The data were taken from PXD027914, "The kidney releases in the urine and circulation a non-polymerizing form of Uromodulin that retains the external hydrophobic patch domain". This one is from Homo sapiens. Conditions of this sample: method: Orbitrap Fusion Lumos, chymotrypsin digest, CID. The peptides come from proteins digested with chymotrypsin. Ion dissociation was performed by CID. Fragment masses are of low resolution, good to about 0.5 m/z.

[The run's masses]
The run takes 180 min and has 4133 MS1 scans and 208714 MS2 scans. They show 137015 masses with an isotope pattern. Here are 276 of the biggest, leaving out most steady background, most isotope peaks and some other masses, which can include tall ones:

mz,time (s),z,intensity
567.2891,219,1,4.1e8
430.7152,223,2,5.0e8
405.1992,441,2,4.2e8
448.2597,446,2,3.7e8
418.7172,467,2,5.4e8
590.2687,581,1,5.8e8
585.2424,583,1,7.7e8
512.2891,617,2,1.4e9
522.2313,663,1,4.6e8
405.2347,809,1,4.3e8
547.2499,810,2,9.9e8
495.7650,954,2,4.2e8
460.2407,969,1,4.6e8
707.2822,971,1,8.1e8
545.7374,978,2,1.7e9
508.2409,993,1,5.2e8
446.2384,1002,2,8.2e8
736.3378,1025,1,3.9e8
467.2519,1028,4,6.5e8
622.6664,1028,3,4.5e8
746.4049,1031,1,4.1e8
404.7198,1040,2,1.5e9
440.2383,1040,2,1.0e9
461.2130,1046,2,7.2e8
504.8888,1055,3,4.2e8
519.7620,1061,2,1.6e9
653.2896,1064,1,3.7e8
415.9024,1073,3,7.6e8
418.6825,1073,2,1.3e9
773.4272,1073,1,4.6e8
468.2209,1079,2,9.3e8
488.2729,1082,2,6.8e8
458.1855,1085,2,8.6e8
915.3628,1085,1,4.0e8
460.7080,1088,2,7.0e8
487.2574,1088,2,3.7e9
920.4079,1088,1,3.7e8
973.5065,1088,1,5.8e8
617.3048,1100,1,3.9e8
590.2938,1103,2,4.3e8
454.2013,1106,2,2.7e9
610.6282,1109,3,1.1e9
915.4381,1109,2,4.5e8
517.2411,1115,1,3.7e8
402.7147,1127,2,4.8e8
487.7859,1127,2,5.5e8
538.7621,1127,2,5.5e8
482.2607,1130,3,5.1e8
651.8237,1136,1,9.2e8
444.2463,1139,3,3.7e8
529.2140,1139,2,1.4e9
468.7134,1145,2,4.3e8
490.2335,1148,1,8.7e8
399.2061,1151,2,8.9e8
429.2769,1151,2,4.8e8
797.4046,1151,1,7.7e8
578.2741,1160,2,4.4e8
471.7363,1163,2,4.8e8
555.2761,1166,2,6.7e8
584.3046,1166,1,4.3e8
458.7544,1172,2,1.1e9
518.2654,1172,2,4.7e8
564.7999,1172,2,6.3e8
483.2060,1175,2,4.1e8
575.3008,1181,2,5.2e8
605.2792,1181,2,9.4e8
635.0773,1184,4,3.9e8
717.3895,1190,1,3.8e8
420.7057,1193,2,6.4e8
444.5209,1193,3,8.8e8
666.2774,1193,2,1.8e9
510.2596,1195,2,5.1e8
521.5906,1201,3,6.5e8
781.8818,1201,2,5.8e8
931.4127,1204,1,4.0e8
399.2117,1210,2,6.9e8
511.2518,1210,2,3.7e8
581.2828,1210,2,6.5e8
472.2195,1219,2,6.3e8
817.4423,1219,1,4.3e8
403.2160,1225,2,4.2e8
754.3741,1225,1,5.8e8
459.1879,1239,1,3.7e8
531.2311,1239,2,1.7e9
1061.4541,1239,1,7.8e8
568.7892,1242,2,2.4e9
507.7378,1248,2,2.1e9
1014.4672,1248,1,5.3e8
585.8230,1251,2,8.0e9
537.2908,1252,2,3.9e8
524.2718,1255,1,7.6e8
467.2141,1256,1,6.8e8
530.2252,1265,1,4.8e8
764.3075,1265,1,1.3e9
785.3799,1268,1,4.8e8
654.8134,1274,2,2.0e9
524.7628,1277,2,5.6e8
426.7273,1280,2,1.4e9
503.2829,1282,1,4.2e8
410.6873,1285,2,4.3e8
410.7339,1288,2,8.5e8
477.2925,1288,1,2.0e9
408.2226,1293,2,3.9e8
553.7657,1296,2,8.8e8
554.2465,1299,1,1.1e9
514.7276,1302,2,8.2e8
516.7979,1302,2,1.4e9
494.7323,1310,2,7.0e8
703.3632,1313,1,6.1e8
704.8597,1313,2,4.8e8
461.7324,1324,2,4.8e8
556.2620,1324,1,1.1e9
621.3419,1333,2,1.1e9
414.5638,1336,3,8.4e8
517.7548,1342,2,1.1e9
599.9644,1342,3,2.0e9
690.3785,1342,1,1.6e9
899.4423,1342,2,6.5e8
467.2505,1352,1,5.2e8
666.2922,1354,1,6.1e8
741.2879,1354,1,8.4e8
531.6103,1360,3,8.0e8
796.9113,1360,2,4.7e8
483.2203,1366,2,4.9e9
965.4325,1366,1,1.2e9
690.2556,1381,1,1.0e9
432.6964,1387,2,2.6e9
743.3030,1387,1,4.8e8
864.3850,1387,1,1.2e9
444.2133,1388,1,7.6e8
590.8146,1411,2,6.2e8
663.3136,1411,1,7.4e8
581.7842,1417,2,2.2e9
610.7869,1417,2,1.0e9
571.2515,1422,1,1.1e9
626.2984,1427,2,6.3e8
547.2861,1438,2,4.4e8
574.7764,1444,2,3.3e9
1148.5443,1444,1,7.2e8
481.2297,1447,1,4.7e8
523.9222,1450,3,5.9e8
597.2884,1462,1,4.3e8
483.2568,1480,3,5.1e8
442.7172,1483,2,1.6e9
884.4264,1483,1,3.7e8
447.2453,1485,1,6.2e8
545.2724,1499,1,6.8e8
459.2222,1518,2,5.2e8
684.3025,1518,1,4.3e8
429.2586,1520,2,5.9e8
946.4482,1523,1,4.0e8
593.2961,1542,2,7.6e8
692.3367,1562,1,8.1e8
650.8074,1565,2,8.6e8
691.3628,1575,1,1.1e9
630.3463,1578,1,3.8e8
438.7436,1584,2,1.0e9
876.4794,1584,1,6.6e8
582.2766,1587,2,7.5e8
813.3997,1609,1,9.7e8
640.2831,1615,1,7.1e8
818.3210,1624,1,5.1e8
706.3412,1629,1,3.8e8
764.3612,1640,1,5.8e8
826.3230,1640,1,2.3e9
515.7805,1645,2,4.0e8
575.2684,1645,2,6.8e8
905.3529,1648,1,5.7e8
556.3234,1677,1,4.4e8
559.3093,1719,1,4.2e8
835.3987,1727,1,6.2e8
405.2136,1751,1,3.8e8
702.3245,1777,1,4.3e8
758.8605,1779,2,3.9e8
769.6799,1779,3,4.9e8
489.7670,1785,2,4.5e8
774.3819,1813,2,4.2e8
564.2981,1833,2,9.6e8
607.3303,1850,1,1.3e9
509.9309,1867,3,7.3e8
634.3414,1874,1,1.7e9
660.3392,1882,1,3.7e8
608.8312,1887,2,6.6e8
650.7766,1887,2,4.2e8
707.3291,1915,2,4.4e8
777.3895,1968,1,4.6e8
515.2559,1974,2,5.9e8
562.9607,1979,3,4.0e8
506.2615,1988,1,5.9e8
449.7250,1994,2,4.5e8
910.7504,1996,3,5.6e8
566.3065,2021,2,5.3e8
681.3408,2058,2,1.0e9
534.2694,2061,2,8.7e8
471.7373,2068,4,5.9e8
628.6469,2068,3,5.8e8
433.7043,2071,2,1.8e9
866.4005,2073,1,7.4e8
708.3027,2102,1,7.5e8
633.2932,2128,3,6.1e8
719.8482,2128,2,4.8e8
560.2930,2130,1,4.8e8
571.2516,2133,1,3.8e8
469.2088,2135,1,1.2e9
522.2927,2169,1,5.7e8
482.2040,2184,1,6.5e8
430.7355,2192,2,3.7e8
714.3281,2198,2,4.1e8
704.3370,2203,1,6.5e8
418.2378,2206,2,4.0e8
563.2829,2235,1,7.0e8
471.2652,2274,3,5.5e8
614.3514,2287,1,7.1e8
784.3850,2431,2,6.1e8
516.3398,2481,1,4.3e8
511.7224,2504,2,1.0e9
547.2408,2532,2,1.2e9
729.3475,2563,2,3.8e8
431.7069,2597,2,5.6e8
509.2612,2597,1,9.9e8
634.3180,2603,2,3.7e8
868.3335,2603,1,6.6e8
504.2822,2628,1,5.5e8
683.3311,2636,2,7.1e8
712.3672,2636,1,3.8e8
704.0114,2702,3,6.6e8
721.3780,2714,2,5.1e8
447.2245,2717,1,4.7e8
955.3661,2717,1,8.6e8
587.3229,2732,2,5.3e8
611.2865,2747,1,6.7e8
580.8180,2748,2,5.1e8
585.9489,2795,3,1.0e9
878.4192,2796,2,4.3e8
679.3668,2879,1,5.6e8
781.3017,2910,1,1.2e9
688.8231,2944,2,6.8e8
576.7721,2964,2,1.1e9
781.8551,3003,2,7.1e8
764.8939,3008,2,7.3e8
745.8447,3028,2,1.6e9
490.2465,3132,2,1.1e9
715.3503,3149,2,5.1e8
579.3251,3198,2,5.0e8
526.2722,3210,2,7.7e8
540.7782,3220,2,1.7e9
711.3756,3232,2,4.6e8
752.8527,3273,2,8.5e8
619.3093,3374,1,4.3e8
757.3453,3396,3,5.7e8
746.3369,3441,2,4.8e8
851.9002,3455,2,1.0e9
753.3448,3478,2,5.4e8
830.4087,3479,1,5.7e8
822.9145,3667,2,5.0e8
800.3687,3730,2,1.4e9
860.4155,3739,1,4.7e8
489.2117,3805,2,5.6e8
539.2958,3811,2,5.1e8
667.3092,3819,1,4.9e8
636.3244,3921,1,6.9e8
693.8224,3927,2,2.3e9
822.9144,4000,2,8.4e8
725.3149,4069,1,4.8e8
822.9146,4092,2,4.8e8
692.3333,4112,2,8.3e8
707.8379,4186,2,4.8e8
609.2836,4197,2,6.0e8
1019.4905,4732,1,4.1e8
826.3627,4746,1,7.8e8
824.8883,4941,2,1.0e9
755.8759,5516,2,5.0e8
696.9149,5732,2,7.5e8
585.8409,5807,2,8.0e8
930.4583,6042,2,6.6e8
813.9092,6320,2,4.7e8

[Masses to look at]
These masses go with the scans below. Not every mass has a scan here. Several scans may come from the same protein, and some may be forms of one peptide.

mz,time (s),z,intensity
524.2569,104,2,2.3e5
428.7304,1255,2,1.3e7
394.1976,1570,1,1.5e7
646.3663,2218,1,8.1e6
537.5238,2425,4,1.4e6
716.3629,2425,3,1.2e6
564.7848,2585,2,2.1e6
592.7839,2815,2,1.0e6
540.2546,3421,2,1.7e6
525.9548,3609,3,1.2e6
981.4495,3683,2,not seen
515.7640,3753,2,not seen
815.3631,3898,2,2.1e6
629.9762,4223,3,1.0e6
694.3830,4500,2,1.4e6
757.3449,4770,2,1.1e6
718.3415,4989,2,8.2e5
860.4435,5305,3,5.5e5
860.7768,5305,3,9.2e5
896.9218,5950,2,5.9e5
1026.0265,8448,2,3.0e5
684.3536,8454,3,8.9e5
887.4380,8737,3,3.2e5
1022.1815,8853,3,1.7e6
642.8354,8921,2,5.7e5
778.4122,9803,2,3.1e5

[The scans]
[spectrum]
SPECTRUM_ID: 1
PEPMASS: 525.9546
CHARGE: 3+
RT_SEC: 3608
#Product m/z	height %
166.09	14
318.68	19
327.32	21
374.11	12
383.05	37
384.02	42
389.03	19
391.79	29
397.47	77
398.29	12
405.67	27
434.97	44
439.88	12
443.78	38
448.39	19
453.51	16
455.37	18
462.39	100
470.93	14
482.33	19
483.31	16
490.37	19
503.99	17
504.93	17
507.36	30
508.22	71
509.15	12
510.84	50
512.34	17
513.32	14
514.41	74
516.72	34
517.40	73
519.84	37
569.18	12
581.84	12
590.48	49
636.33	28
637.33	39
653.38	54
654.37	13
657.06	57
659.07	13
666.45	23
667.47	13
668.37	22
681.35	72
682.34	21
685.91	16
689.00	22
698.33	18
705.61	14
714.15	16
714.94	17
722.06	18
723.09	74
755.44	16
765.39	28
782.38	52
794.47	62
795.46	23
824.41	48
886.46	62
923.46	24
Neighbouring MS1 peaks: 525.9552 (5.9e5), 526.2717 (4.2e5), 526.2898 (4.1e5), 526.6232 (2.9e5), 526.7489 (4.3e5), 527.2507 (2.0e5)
ID: KPNLDLLEQQHQL
Confidence: confident
Source protein: Alpha-actinin-4 (ACTN4, O43707)
Peak labels: b8++ at 462.39, b12++ at 723.09, b6 at 681.35, b7 at 794.47, y5 at 653.38, y6 at 782.38, b10++ at 590.48, y4-H2O at 507.36, y6++ at 391.79, y6-NH3 at 765.39, y5-NH3 at 636.33, b8 at 923.46, b7 isotope at 795.46, b6 isotope at 682.34, y5++ at 327.32, y7++ at 448.39, y8++ at 504.93, y5 isotope at 654.37, b11++ at 659.07

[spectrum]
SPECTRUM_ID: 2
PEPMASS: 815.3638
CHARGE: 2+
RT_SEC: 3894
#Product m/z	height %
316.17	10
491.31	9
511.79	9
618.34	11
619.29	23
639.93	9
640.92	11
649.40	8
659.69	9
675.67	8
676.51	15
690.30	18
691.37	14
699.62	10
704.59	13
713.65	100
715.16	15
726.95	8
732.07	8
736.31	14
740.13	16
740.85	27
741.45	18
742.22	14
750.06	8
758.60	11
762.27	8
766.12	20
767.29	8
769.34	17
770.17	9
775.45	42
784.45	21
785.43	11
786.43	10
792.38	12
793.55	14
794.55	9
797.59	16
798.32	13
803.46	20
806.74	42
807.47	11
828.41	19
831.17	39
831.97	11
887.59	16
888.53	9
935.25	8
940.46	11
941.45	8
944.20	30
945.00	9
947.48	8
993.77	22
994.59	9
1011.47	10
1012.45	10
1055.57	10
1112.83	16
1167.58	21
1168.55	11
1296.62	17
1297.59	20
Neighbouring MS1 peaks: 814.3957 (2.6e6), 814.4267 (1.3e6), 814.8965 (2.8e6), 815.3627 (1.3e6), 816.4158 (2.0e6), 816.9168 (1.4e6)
ID: [Gln->pyro-Glu]-QHLEQAEKGYEEW
Confidence: confident
Source protein: Alpha-actinin-4 (ACTN4, O43707)
Peak labels: b12++ at 713.65, precursor-H2O++ at 806.74, b5 at 619.29, b10 at 1167.58, b6 at 690.30, b11 at 1296.62, b10 isotope at 1168.55, y7 at 940.46, y8 at 1011.47, y2-H2O at 316.17, b4 at 491.31, b8 at 947.48, y7 isotope at 941.45

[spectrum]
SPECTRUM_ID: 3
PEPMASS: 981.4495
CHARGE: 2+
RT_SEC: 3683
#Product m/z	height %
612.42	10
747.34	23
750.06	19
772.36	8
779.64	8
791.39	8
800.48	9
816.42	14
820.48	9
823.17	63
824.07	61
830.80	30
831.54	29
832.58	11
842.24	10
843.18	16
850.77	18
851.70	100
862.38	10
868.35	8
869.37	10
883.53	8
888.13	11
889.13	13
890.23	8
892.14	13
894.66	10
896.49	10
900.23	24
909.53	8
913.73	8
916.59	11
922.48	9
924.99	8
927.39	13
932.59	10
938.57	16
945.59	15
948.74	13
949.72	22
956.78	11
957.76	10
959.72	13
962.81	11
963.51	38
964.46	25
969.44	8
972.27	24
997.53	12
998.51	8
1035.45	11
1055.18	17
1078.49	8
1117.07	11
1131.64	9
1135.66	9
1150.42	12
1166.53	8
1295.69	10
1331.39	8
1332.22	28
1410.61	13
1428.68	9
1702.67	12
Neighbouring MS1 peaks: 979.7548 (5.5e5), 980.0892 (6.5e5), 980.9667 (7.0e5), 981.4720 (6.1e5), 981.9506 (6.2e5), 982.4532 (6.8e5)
ID: AVNQENEHLMEDYEKL
Confidence: confident
Source protein: Alpha-actinin-4 (ACTN4, O43707)
Peak labels: b14++ at 851.70, precursor-H2O++ at 972.27, b12 at 1410.61, y7 at 927.39, b14 at 1702.67, b9 at 1035.45, b11 at 1295.69, y14++ at 896.49, b8 at 922.48, b10 at 1166.53, y7-H2O at 909.53

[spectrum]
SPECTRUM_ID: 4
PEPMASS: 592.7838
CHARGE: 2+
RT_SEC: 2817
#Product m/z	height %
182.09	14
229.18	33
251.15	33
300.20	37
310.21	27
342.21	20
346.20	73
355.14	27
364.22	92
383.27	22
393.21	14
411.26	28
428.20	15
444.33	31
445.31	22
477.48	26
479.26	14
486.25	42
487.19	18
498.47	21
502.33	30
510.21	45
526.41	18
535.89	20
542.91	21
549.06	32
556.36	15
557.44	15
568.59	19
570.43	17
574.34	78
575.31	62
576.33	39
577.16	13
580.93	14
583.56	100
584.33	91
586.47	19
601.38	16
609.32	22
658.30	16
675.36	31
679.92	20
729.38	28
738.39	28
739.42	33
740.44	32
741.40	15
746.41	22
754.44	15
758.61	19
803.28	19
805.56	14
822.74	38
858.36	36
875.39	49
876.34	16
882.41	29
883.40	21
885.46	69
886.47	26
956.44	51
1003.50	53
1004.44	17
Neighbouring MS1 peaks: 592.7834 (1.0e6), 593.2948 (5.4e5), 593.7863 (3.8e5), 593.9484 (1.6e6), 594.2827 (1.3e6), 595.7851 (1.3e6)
ID: NNAFEVAEKY
Confidence: confident
Source protein: Alpha-actinin-4 (ACTN4, O43707)
Peak labels: precursor-H2O++ at 583.56, y7 at 885.46, b9 at 1003.50, y8 at 956.44, b8 at 875.39, y4 at 510.21, b3 at 300.20, b2 at 229.18, b6 at 675.36, b7-NH3 at 729.38, y6 at 738.39, y2 at 310.21, y7 isotope at 886.47, y5 at 609.32, b7 at 746.41, y9++ at 535.89, b9 isotope at 1004.44, b6-NH3 at 658.30, b8 isotope at 876.34, y1 at 182.09

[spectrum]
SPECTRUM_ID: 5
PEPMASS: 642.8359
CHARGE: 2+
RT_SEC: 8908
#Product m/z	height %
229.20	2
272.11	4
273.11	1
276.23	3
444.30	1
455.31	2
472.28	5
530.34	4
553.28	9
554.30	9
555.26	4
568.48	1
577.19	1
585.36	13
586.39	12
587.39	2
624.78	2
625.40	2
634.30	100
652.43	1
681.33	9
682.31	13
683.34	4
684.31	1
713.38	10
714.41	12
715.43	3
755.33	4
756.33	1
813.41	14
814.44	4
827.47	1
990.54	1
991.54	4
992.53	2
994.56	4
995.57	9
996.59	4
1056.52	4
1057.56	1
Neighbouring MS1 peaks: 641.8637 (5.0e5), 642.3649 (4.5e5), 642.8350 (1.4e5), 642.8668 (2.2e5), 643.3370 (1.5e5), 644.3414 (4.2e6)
ID: NFPIPGEPGFPL
Confidence: possible
Not ruled out: DDIGANLKPARD, unlikely
Source protein: Actin-related protein 2/3 complex subunit 3 (ARPC3, O15145), if the peptide is right
Peak labels, taking the likeliest candidate: precursor-H2O++ at 634.30, y8 at 813.41, b4 at 472.28, y8 isotope at 814.44, b7 at 755.33, b10 at 1056.52, y5 at 530.34, y2 at 229.20, b10 isotope at 1057.56, b7 isotope at 756.33

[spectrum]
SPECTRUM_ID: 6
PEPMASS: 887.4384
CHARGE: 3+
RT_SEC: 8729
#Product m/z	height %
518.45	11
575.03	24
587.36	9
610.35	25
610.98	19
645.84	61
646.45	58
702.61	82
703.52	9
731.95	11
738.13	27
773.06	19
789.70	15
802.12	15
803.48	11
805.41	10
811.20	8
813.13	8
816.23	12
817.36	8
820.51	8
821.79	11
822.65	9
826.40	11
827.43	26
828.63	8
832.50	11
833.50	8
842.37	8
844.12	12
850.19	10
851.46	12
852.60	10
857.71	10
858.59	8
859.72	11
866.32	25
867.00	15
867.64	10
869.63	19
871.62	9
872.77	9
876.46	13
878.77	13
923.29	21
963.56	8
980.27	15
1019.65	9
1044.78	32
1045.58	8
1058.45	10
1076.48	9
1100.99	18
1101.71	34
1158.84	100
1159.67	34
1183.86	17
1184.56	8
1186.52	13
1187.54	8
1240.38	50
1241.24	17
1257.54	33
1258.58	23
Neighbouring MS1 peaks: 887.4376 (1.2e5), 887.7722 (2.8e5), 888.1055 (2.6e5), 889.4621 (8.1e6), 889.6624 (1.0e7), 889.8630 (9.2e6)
ID: AAHQDRVEQIAAIAQELNELDYY
Confidence: confident
Source protein: Alpha-actinin-4 (ACTN4, O43707) (or a close relative)
Peak labels: b21++ at 1158.84, b13++ at 702.61, b12++ at 645.84, b22++ at 1240.38, y10 at 1257.54, b19++ at 1044.78, b14++ at 738.13, b11++ at 610.35, b10++ at 575.03, y10 isotope at 1258.58, b17++ at 923.29, b20++ at 1100.99, b15++ at 802.12, b18++ at 980.27, y9 at 1186.52, y6 at 816.23, b9++ at 518.45, y8 at 1058.45, y9 isotope at 1187.54

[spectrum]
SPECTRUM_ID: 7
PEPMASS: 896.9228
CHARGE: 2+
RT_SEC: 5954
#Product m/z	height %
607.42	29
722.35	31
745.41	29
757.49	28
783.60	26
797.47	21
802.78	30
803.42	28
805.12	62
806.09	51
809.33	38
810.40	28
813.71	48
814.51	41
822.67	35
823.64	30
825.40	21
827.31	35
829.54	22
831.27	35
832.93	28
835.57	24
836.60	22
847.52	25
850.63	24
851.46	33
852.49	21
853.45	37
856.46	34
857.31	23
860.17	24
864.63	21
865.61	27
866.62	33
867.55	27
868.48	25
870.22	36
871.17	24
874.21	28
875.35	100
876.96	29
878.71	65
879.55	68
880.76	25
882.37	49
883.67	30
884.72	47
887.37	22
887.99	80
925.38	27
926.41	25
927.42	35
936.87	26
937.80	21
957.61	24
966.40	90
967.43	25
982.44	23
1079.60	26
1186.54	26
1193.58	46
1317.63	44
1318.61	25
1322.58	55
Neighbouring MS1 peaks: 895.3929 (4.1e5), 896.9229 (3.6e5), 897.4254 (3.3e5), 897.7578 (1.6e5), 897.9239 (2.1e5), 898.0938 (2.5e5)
ID: AGTQIENIDEDFRDGL
Confidence: confident
Source protein: Alpha-actinin-4 (ACTN4, O43707)
Peak labels: y8 at 966.40, precursor-H2O++ at 887.99, y11 at 1322.58, y10 at 1193.58, y7 at 851.46, y6 at 722.35, y5 at 607.42, y14++ at 832.93, b9-NH3 at 925.38, y9 at 1079.60, b11 at 1186.54, y8 isotope at 967.43, y7 isotope at 852.49

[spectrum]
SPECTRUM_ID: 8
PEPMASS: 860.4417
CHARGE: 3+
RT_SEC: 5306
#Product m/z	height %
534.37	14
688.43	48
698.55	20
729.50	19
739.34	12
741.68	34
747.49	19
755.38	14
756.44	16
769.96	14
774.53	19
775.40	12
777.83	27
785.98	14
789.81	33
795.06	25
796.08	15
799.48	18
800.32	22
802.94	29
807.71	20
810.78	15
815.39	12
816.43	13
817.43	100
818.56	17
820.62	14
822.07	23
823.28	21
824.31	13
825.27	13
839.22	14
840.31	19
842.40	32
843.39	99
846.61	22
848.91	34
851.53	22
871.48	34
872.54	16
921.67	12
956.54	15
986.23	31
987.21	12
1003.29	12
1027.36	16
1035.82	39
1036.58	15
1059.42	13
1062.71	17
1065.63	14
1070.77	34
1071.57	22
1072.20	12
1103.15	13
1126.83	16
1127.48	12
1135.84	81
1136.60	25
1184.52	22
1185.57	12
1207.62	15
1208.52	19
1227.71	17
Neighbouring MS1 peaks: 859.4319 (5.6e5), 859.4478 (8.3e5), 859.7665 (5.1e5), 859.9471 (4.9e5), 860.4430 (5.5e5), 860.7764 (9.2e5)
ID: DKLRKDDPVTNLNNAFEVAEKY
Confidence: probable
Source protein: Alpha-actinin-4 (ACTN4, O43707)
Peak labels: b20++ at 1135.84, b18++ at 1035.82, y9 or b19++ at 1070.77, y19+++ at 741.68, b7 at 871.48, b17++ at 986.23, y10 at 1184.52, b12++ at 698.55, b7 isotope at 872.54, b6 at 756.44, y8 at 956.54, b9++ at 534.37, b13++ at 755.38, y10 isotope at 1185.57, b16++ at 921.67

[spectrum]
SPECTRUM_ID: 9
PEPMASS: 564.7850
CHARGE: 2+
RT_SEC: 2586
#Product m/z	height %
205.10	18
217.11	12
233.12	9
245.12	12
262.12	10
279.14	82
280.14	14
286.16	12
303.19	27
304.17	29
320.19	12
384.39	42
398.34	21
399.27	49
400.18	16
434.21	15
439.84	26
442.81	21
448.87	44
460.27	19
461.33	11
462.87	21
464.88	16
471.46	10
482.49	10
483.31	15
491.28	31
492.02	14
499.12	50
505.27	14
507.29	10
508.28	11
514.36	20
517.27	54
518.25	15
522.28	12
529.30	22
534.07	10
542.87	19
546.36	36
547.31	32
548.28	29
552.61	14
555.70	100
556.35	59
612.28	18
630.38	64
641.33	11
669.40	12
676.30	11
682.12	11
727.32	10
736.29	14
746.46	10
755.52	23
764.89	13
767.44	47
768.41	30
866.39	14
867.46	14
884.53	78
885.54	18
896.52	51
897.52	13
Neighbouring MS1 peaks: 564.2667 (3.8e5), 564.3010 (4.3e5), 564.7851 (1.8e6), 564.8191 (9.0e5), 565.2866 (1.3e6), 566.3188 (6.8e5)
ID: TMEHIRVGW
Confidence: confident
Source protein: Alpha-actinin-4 (ACTN4, O43707) (or a close relative)
Peak labels: precursor-H2O++ at 555.70, y5 at 630.38, y4 at 517.27, y7 at 896.52, b4 at 499.12, y6 at 767.44, y7++ at 448.87, y6++ at 384.39, y8++ at 514.36, b5 at 612.28, y1 or a2 at 205.10, y4 isotope at 518.25, y7 isotope at 897.52, y2 at 262.12, b2 at 233.12

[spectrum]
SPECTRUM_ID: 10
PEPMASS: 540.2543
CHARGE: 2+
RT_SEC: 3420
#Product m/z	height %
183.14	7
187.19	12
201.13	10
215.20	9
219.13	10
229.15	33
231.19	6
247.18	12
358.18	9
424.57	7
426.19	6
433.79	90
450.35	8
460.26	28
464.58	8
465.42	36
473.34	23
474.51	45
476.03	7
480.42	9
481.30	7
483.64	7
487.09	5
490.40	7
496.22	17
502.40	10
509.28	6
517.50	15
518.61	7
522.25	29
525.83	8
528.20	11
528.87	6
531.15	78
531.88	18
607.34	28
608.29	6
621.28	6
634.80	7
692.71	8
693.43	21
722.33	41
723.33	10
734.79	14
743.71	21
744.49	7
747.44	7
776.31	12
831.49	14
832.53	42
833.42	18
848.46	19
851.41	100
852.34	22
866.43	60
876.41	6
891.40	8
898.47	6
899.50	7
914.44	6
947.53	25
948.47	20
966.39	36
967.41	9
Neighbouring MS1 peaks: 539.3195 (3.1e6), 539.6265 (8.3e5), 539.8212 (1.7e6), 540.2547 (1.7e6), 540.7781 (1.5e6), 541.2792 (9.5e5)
Compared with scan 7, the neutral mass is about 713.34 Da lighter. Recurring here: that scan's y5, y6, y7 and y8. Shifted by that mass: scan 7's b11 to 473.34 (b4 here).
ID: IDEDFRDGL
Confidence: confident
Source protein: Alpha-actinin-4 (ACTN4, O43707)
Peak labels: y7 at 851.41, precursor-H2O++ at 531.15, y6 at 722.33, y8 at 966.39, b2 at 229.15, y5 at 607.34, y4 at 460.26, b4 at 473.34, y7 isotope at 852.34, b6 at 776.31, a2 at 201.13, y6 isotope at 723.33, y8 isotope at 967.41, b3 at 358.18, b7 at 891.40, y8++ at 483.64, y7++ at 426.19, y5 isotope at 608.29

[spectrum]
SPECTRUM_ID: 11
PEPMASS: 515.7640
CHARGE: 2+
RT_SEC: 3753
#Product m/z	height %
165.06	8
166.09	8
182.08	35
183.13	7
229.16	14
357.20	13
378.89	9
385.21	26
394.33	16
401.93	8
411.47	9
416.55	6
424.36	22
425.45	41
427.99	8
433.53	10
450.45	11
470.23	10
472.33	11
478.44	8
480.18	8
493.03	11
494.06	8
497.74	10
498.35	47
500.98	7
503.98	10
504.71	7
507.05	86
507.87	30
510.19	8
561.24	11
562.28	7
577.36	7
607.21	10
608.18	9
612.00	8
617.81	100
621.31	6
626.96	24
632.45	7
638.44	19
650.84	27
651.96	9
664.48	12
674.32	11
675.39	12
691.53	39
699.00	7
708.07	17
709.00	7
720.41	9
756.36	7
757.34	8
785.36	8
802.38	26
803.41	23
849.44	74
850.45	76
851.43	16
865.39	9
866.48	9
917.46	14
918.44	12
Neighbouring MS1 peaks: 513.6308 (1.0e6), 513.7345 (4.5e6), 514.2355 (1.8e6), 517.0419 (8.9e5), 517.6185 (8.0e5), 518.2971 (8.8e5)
ID: IDQLHLEY
Confidence: confident
Source protein: Alpha-actinin-4 (ACTN4, O43707)
Peak labels: precursor-H2O++ at 507.05, b7 at 849.44, b7++ at 425.45, y1 at 182.08, y6 at 802.38, y3 at 424.36, y7 at 917.46, b2 at 229.16, b3 at 357.20, y4 at 561.24, y5 at 674.32, b4 at 470.23, b5 at 607.21, b6 at 720.41, y1-NH3 at 165.06, y6++ at 401.93, y6-NH3 at 785.36

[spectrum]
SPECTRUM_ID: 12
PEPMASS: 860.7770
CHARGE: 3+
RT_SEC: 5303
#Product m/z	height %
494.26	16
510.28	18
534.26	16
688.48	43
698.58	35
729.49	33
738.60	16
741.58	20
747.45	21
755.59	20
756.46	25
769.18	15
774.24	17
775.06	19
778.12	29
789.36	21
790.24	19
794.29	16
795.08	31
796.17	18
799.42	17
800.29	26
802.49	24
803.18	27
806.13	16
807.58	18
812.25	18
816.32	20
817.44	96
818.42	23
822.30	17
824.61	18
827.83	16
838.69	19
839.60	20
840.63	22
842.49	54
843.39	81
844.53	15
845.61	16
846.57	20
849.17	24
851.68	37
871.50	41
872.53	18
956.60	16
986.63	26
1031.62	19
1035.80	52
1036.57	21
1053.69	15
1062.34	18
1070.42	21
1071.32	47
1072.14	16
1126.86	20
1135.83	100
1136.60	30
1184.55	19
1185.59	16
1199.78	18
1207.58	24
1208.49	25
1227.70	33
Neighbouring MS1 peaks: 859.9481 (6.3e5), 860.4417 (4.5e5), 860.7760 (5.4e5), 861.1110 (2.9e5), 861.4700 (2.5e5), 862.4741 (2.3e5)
ID: DKLRKDDPVTNLNNAFEVAEKY isolated at M+1
Confidence: confident
Source protein: Alpha-actinin-4 (ACTN4, O43707)
Peak labels: b20++ at 1135.83, b18++ at 1035.80, b19++ at 1071.32, b7 at 871.50, b12++ at 698.58, b6 at 756.46, y9 at 1070.42, b13++ at 755.59, y10 at 1184.55, y4 at 510.28, b7 isotope at 872.53, b21++ at 1199.78, b9++ at 534.26, y10 isotope at 1185.59, y8 at 956.60

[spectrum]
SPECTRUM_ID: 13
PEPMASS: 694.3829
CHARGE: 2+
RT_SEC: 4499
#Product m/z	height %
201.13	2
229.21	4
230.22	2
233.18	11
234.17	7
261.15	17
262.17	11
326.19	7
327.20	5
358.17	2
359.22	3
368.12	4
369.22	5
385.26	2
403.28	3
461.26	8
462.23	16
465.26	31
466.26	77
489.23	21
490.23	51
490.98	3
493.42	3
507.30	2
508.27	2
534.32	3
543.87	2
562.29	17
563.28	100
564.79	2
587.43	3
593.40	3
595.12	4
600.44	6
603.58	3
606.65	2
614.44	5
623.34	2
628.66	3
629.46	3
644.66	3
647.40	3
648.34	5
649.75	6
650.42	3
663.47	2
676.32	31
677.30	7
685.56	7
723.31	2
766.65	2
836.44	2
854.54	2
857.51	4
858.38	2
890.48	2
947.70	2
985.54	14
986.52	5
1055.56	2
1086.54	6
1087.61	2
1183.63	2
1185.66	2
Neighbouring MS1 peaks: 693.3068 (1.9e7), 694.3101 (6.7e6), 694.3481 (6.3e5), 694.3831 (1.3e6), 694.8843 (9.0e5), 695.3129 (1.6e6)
ID: TTVTPQIINSKW
Confidence: probable
Source protein: Alpha-actinin-4 (ACTN4, O43707)
Peak labels: y8 at 985.54, precursor-H2O++ at 685.56, y9 at 1086.54, y8 isotope at 986.52, y4 at 534.32, y5-H2O at 629.46, y5 at 647.40, y8++ at 493.42, y10++ at 593.40, b8 at 854.54, y10 at 1185.66, b11 at 1183.63, b10 at 1055.56, y9 isotope at 1087.61

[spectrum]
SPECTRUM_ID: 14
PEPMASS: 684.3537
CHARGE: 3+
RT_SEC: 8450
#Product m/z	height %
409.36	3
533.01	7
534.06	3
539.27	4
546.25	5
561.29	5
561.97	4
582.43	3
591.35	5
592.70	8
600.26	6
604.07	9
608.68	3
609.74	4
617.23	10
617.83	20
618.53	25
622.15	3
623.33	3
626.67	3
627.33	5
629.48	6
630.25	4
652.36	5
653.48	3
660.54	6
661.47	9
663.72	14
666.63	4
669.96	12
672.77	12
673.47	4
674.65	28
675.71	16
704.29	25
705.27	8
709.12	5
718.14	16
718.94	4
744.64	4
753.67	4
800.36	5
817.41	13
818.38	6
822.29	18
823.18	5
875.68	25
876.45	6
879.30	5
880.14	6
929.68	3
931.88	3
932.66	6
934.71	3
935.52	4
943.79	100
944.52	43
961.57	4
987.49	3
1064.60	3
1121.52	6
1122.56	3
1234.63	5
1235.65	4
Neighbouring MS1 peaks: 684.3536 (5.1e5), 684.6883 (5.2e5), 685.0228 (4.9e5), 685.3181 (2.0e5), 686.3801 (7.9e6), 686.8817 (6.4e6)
ID: IVHTIEEIEGLISAHDQF
Confidence: confident
Source protein: Alpha-actinin-4 (ACTN4, O43707)
Peak labels: b17++ at 943.79, b12++ at 674.65, y6 at 704.29, b11++ at 617.83, b7 or b15++ at 822.29, b13++ at 718.14, y7 at 817.41, y5 at 617.23, y6 isotope at 705.27, b9++ at 533.01, y7 isotope at 818.38, y5-NH3 at 600.26, b10 at 1121.52, b10++ at 561.29, b11 at 1234.63, b8 at 935.52, b11 isotope at 1235.65, y9 at 987.49, b9 at 1064.60, b10 isotope at 1122.56

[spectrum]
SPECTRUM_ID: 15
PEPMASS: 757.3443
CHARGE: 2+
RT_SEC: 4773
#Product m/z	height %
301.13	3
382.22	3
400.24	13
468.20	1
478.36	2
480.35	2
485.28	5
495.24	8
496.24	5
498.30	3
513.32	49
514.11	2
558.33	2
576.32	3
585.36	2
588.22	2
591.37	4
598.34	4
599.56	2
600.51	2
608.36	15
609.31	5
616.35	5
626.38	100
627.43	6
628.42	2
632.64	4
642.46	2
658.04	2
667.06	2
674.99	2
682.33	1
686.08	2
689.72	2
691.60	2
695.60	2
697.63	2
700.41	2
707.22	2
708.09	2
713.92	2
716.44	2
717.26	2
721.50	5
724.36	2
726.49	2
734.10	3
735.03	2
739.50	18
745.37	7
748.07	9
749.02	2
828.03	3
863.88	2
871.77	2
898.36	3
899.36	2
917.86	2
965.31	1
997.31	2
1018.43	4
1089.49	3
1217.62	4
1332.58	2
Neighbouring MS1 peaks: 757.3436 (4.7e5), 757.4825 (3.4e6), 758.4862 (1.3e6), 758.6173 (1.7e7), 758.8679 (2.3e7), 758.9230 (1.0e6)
ID: FLQQVESDAAQN[Deamidated]Y
Confidence: probable
Source protein: Desmocollin-3 (DSC3, Q14574), a common contaminant
Peak labels: precursor-H2O++ at 748.07, b6 at 745.37, b5 at 616.35, y4 at 496.24, b9 at 1018.43, b11 at 1217.62, b5-H2O at 598.34, b10 at 1089.49, y8 at 898.36, y9 at 997.31, y8 isotope at 899.36, b12 at 1332.58

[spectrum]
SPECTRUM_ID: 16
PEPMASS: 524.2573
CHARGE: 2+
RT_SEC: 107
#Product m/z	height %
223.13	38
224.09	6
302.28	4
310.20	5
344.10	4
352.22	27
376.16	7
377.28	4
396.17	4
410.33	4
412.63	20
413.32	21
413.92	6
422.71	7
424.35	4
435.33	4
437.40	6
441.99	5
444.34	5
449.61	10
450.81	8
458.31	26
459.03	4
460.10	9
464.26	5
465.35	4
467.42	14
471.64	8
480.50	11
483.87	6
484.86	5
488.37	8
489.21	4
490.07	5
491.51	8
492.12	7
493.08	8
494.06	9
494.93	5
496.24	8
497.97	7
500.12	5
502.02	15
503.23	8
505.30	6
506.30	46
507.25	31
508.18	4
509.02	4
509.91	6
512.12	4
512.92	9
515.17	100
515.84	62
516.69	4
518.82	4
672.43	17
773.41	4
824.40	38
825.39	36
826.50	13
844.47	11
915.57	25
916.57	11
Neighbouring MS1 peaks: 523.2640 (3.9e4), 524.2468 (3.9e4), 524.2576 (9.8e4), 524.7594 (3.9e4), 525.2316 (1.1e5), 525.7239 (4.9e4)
ID: SGAQKAETAAN
Confidence: confident
Source protein: Alpha-actinin-4 (ACTN4, O43707) (or a close relative)
Peak labels: precursor-H2O++ at 515.17, b10++ at 458.31, b10 at 915.57, b7 at 672.43, b9 at 844.47, b10 isotope at 916.57, y5-NH3 at 488.37, y4 at 376.16, y5 at 505.30, b8 at 773.41

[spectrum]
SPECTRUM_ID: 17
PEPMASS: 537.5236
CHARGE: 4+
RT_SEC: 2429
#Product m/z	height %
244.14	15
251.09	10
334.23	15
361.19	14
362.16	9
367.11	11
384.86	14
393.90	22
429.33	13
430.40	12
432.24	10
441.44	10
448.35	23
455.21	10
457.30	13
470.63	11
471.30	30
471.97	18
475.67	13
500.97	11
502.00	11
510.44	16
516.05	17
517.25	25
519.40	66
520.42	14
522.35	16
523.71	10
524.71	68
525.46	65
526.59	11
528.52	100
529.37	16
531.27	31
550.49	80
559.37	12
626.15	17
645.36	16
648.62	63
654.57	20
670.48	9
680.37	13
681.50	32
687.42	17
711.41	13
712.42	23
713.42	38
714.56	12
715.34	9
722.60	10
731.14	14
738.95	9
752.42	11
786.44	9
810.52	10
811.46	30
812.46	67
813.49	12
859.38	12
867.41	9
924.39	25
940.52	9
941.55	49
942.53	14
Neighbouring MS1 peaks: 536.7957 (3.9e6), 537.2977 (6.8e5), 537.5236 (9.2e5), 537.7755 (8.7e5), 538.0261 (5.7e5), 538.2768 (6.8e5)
ID: RLC[Carbamidomethyl]EKVFDPQNDKPSKW
Confidence: confident
Source protein: Actin-related protein 2/3 complex subunit 3 (ARPC3, O15145)
Peak labels: y9++ at 550.49, b8++ at 524.71, b16+++ at 648.62, y11++ at 681.50, y4 at 517.25, b6++ at 393.90, b5 at 687.42, y5 at 645.36, y12++ at 731.14, b4 at 559.37, y14++ at 859.38, b6 at 786.44

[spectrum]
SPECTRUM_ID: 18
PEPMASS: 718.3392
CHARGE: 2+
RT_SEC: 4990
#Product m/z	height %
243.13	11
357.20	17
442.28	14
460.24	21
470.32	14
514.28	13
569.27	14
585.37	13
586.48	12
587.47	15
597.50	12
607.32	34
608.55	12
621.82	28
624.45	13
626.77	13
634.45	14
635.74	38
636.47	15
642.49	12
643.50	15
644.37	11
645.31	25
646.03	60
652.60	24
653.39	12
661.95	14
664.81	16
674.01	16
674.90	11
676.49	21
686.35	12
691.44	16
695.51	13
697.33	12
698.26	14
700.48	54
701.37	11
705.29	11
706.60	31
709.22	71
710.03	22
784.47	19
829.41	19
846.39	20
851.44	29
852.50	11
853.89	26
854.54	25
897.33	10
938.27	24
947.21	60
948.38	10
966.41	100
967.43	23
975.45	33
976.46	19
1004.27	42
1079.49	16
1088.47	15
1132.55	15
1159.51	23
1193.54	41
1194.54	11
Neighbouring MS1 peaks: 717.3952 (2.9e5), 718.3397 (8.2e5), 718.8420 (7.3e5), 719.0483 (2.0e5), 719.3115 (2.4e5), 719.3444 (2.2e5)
Relative to scan 10, the neutral mass is about 356.17 Da heavier. The peaks in common include scan 10's y4, y5, y7 and y8. Moved by the same mass, divided by the ion's charge: that scan's b2 to 585.37 (b5 here), b4 to 829.41 (b7 here), b6 to 1132.55 (b9 here), y8++ to 661.95 (y11++ here).
ID: IENIDEDFRDGL
Confidence: confident
Source protein: Alpha-actinin-4 (ACTN4, O43707)
Peak labels: y8 at 966.41, precursor-H2O++ at 709.22, y10 at 1193.54, y5 at 607.32, y7 at 851.44, y8 isotope at 967.43, y4 at 460.24, b7 at 829.41, b3 at 357.20, y9 at 1079.49, b9 at 1132.55, a4 or y4-H2O at 442.28, y11++ at 661.95, b4 at 470.32, b5 at 585.37, b6-NH3 at 697.33, a6 at 686.35, y10++ at 597.50, y10 isotope at 1194.54, y7 isotope at 852.50, b2 at 243.13, y6-NH3 at 705.29

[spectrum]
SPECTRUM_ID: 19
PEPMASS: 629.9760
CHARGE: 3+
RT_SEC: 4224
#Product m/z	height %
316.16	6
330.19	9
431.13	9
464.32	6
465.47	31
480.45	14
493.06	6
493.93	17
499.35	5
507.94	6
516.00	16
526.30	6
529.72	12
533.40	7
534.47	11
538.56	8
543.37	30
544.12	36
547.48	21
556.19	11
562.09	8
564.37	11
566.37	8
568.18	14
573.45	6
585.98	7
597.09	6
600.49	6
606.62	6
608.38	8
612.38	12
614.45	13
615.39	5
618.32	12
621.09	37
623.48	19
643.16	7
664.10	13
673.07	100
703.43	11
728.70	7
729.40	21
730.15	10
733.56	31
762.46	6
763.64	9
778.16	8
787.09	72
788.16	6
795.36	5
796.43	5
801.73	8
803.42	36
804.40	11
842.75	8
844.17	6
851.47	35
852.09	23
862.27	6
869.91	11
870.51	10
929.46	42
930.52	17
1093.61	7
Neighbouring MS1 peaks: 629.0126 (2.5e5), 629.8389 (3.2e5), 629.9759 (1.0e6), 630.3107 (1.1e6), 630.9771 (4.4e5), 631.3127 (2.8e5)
ID: DAEDIVNTARPDEKAIM
Confidence: confident
Source protein: Alpha-actinin-4 (ACTN4, O43707)
Peak labels: y12++ at 673.07, y14++ at 787.09, b9 at 929.46, b5 at 544.12, y7 at 803.42, y15++ at 851.47, b9++ at 465.47, b10++ at 543.37, y13++ or a7 at 729.40, y11++ at 623.48, b9 isotope at 930.52, y9++ at 516.00, y15+++ at 568.18, y8++ at 480.45, y12-H2O++ at 664.10, y11-H2O++ at 614.45, b10-H2O++ at 534.47, y7 isotope at 804.40, b16++ at 869.91, b4 at 431.13, y10++ at 566.37, b14++ or y14-H2O++ at 778.16, b6 at 643.16, y5-H2O at 573.45, b5-H2O at 526.30

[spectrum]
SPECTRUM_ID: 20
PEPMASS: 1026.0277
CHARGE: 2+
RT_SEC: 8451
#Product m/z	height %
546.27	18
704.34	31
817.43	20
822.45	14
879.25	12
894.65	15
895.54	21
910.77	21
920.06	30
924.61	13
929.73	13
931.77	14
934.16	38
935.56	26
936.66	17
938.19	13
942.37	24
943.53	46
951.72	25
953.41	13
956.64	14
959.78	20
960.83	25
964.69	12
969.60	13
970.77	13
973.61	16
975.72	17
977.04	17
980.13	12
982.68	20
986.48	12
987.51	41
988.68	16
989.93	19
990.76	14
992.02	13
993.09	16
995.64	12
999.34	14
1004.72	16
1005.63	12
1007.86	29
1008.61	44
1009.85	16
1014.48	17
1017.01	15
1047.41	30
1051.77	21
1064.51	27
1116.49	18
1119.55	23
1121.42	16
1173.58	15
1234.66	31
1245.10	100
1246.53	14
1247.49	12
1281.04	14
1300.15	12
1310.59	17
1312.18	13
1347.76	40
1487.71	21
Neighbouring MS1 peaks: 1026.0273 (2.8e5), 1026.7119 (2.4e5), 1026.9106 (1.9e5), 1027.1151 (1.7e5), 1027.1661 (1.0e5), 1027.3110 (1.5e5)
Same neutral mass as scan 14, in a different charge state and at about the same time. Recurring here: that scan's b8, b9, b11, b17++, y6, y7 and y9.
ID: IVHTIEEIEGLISAHDQF
Confidence: confident
Source protein: Alpha-actinin-4 (ACTN4, O43707)
Peak labels: b17++ at 943.53, y9 at 987.51, b12 at 1347.76, b11 at 1234.66, y6 at 704.34, y16++ at 920.06, b9 at 1064.51, b8 at 935.56, y13 at 1487.71, y7 at 817.43, y4 at 546.27, y10 at 1116.49, b8 isotope at 936.66, y9 isotope at 988.68, precursor-H2O++ at 1017.01, b7 at 822.45

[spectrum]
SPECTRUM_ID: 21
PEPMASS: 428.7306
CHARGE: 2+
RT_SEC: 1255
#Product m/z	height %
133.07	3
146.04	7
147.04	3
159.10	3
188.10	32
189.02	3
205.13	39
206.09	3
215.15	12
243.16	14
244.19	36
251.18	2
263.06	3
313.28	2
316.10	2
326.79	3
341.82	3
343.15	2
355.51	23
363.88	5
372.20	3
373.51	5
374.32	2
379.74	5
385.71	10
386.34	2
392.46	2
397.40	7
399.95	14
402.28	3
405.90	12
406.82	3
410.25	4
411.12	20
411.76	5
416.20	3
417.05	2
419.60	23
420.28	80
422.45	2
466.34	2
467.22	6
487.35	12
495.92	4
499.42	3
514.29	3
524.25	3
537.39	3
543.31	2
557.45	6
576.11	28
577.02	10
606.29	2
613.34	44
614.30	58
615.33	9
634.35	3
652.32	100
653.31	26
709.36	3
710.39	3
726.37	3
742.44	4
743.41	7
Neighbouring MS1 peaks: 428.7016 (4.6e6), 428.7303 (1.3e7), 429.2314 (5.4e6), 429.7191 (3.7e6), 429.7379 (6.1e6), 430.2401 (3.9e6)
ID: LEDRVPQ
Confidence: confident
Source protein: Alpha-actinin-4 (ACTN4, O43707)
Peak labels: y5 at 614.30, b5 at 613.34, y2 at 244.19, precursor-H2O++ at 419.60, b2 at 243.16, a2 at 215.15, y5 isotope at 615.33, y6 at 743.41, b4 at 514.29, b6 at 710.39, y6-NH3 at 726.37, y3 at 343.15

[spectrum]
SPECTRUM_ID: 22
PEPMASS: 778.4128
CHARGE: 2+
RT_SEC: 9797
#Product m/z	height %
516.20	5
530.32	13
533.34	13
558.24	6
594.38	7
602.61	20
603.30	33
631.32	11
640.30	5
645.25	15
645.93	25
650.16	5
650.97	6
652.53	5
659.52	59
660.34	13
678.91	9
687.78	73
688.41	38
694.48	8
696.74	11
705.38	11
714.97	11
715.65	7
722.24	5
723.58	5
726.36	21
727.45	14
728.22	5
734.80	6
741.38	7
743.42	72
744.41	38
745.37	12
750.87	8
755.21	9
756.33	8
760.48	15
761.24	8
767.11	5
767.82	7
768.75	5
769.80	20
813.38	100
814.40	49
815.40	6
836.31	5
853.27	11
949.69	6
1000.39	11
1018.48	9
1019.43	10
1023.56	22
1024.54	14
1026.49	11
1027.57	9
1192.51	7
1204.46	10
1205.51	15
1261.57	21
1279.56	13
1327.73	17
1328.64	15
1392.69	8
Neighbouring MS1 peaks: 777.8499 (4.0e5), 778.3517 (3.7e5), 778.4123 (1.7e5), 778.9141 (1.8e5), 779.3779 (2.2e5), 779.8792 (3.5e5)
ID: GITNFPIPGEPGFPL
Confidence: probable
Source protein: Actin-related protein 2/3 complex subunit 3 (ARPC3, O15145)
Peak labels: y8 at 813.38, b7 at 743.42, y6 at 659.52, y8 isotope at 814.40, b7 isotope at 744.41, y10 at 1023.56, b7-NH3 at 726.36, b13 at 1327.73, b13 isotope at 1328.64, y10 isotope at 1024.54, y5 at 530.32, b5 at 533.34, y6 isotope at 660.34, b10 at 1026.49, b10 isotope at 1027.57, b5-NH3 at 516.20

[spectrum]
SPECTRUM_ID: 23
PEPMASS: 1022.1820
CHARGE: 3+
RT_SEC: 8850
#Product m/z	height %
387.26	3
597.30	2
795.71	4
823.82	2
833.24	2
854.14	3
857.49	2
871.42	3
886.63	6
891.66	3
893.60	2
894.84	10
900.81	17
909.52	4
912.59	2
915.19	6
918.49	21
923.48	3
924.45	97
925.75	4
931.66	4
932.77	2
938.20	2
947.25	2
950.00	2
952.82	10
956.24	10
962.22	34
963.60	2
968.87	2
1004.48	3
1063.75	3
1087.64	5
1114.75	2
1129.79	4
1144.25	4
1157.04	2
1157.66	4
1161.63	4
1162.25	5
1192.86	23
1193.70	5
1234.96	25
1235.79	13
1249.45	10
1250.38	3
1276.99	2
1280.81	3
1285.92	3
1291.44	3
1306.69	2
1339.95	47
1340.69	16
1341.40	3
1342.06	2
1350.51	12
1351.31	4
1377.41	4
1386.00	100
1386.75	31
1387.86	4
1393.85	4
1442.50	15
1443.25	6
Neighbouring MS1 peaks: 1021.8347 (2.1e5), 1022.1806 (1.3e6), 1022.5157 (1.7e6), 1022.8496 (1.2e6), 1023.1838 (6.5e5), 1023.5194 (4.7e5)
ID: SADLPLPLPIRVEDENDNHPVFTEAIY
Confidence: confident
Source protein: Desmocollin-3 (DSC3, Q14574), a common contaminant
Peak labels: b25++ at 1386.00, b25+++ at 924.45, y23++ at 1339.95, b26+++ at 962.22, y21++ or b22++ at 1234.96, b25-H2O+++ or b25-NH3+++ at 918.49, b24+++ at 900.81, b26++ at 1442.50, b24++ at 1350.51, b24-H2O+++ or b24-NH3+++ at 894.84, b21++ at 1161.63, y19++ at 1129.79, b23++ at 1285.92, b4 at 387.26, b19++ at 1063.75, y22++ at 1291.44, b6 at 597.30

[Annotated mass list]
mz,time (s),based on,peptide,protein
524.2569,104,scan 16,SGAQKAETAAN,ACTN4 (or a close relative)
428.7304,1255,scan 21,LEDRVPQ,ACTN4
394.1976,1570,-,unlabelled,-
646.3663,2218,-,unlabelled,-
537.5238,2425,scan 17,RLC[Carbamidomethyl]EKVFDPQNDKPSKW,ARPC3
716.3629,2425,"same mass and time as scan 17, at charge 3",RLC[Carbamidomethyl]EKVFDPQNDKPSKW,ARPC3
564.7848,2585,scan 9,TMEHIRVGW,ACTN4 (or a close relative)
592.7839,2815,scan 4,NNAFEVAEKY,ACTN4
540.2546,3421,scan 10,IDEDFRDGL,ACTN4
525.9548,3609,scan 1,KPNLDLLEQQHQL,ACTN4
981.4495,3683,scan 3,AVNQENEHLMEDYEKL,ACTN4
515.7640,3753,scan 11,IDQLHLEY,ACTN4
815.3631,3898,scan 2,[Gln->pyro-Glu]-QHLEQAEKGYEEW,ACTN4
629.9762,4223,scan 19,DAEDIVNTARPDEKAIM,ACTN4
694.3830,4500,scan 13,TTVTPQIINSKW,ACTN4
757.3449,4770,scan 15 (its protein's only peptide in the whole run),FLQQVESDAAQN[Deamidated]Y,"DSC3, a contaminant (rests on one peptide)"
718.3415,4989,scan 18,IENIDEDFRDGL,ACTN4
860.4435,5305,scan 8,DKLRKDDPVTNLNNAFEVAEKY,ACTN4
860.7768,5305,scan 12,DKLRKDDPVTNLNNAFEVAEKY isolated at M+1,ACTN4
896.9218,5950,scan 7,AGTQIENIDEDFRDGL,ACTN4
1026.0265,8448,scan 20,IVHTIEEIEGLISAHDQF,ACTN4
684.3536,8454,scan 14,IVHTIEEIEGLISAHDQF,ACTN4
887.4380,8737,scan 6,AAHQDRVEQIAAIAQELNELDYY,ACTN4 (or a close relative)
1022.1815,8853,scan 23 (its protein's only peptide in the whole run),SADLPLPLPIRVEDENDNHPVFTEAIY,"DSC3, a contaminant (rests on one peptide)"
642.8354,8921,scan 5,NFPIPGEPGFPL (only a guess),"ARPC3, if the peptide is right"
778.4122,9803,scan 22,GITNFPIPGEPGFPL,ARPC3

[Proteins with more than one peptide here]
- Scans 1, 2, 3, 4, 6, 7, 8, 9, 10, 11, 12, 13, 14, 16, 18, 19, 20 and 21: 16 peptides of Alpha-actinin-4 (ACTN4, O43707). These scans cover residues 67-82, 213-234, 242-258, 269-279, 286-301, 316-322, 388-400, 464-486, 526-533, 556-573, 612-623, 701-713 and 728-736 of its 911 residues. 3 of the peptides could also come from a close relative.
- Scans 15 and 23: 2 peptides of Desmocollin-3 (DSC3, Q14574), a common contaminant. These scans cover residues 155-167 and 222-248 of its 896 residues.
- Scans 17 and 22: 2 peptides of Actin-related protein 2/3 complex subunit 3 (ARPC3, O15145). These scans cover residues 99-113 and 143-159 of its 178 residues. Scan 5 may belong here too.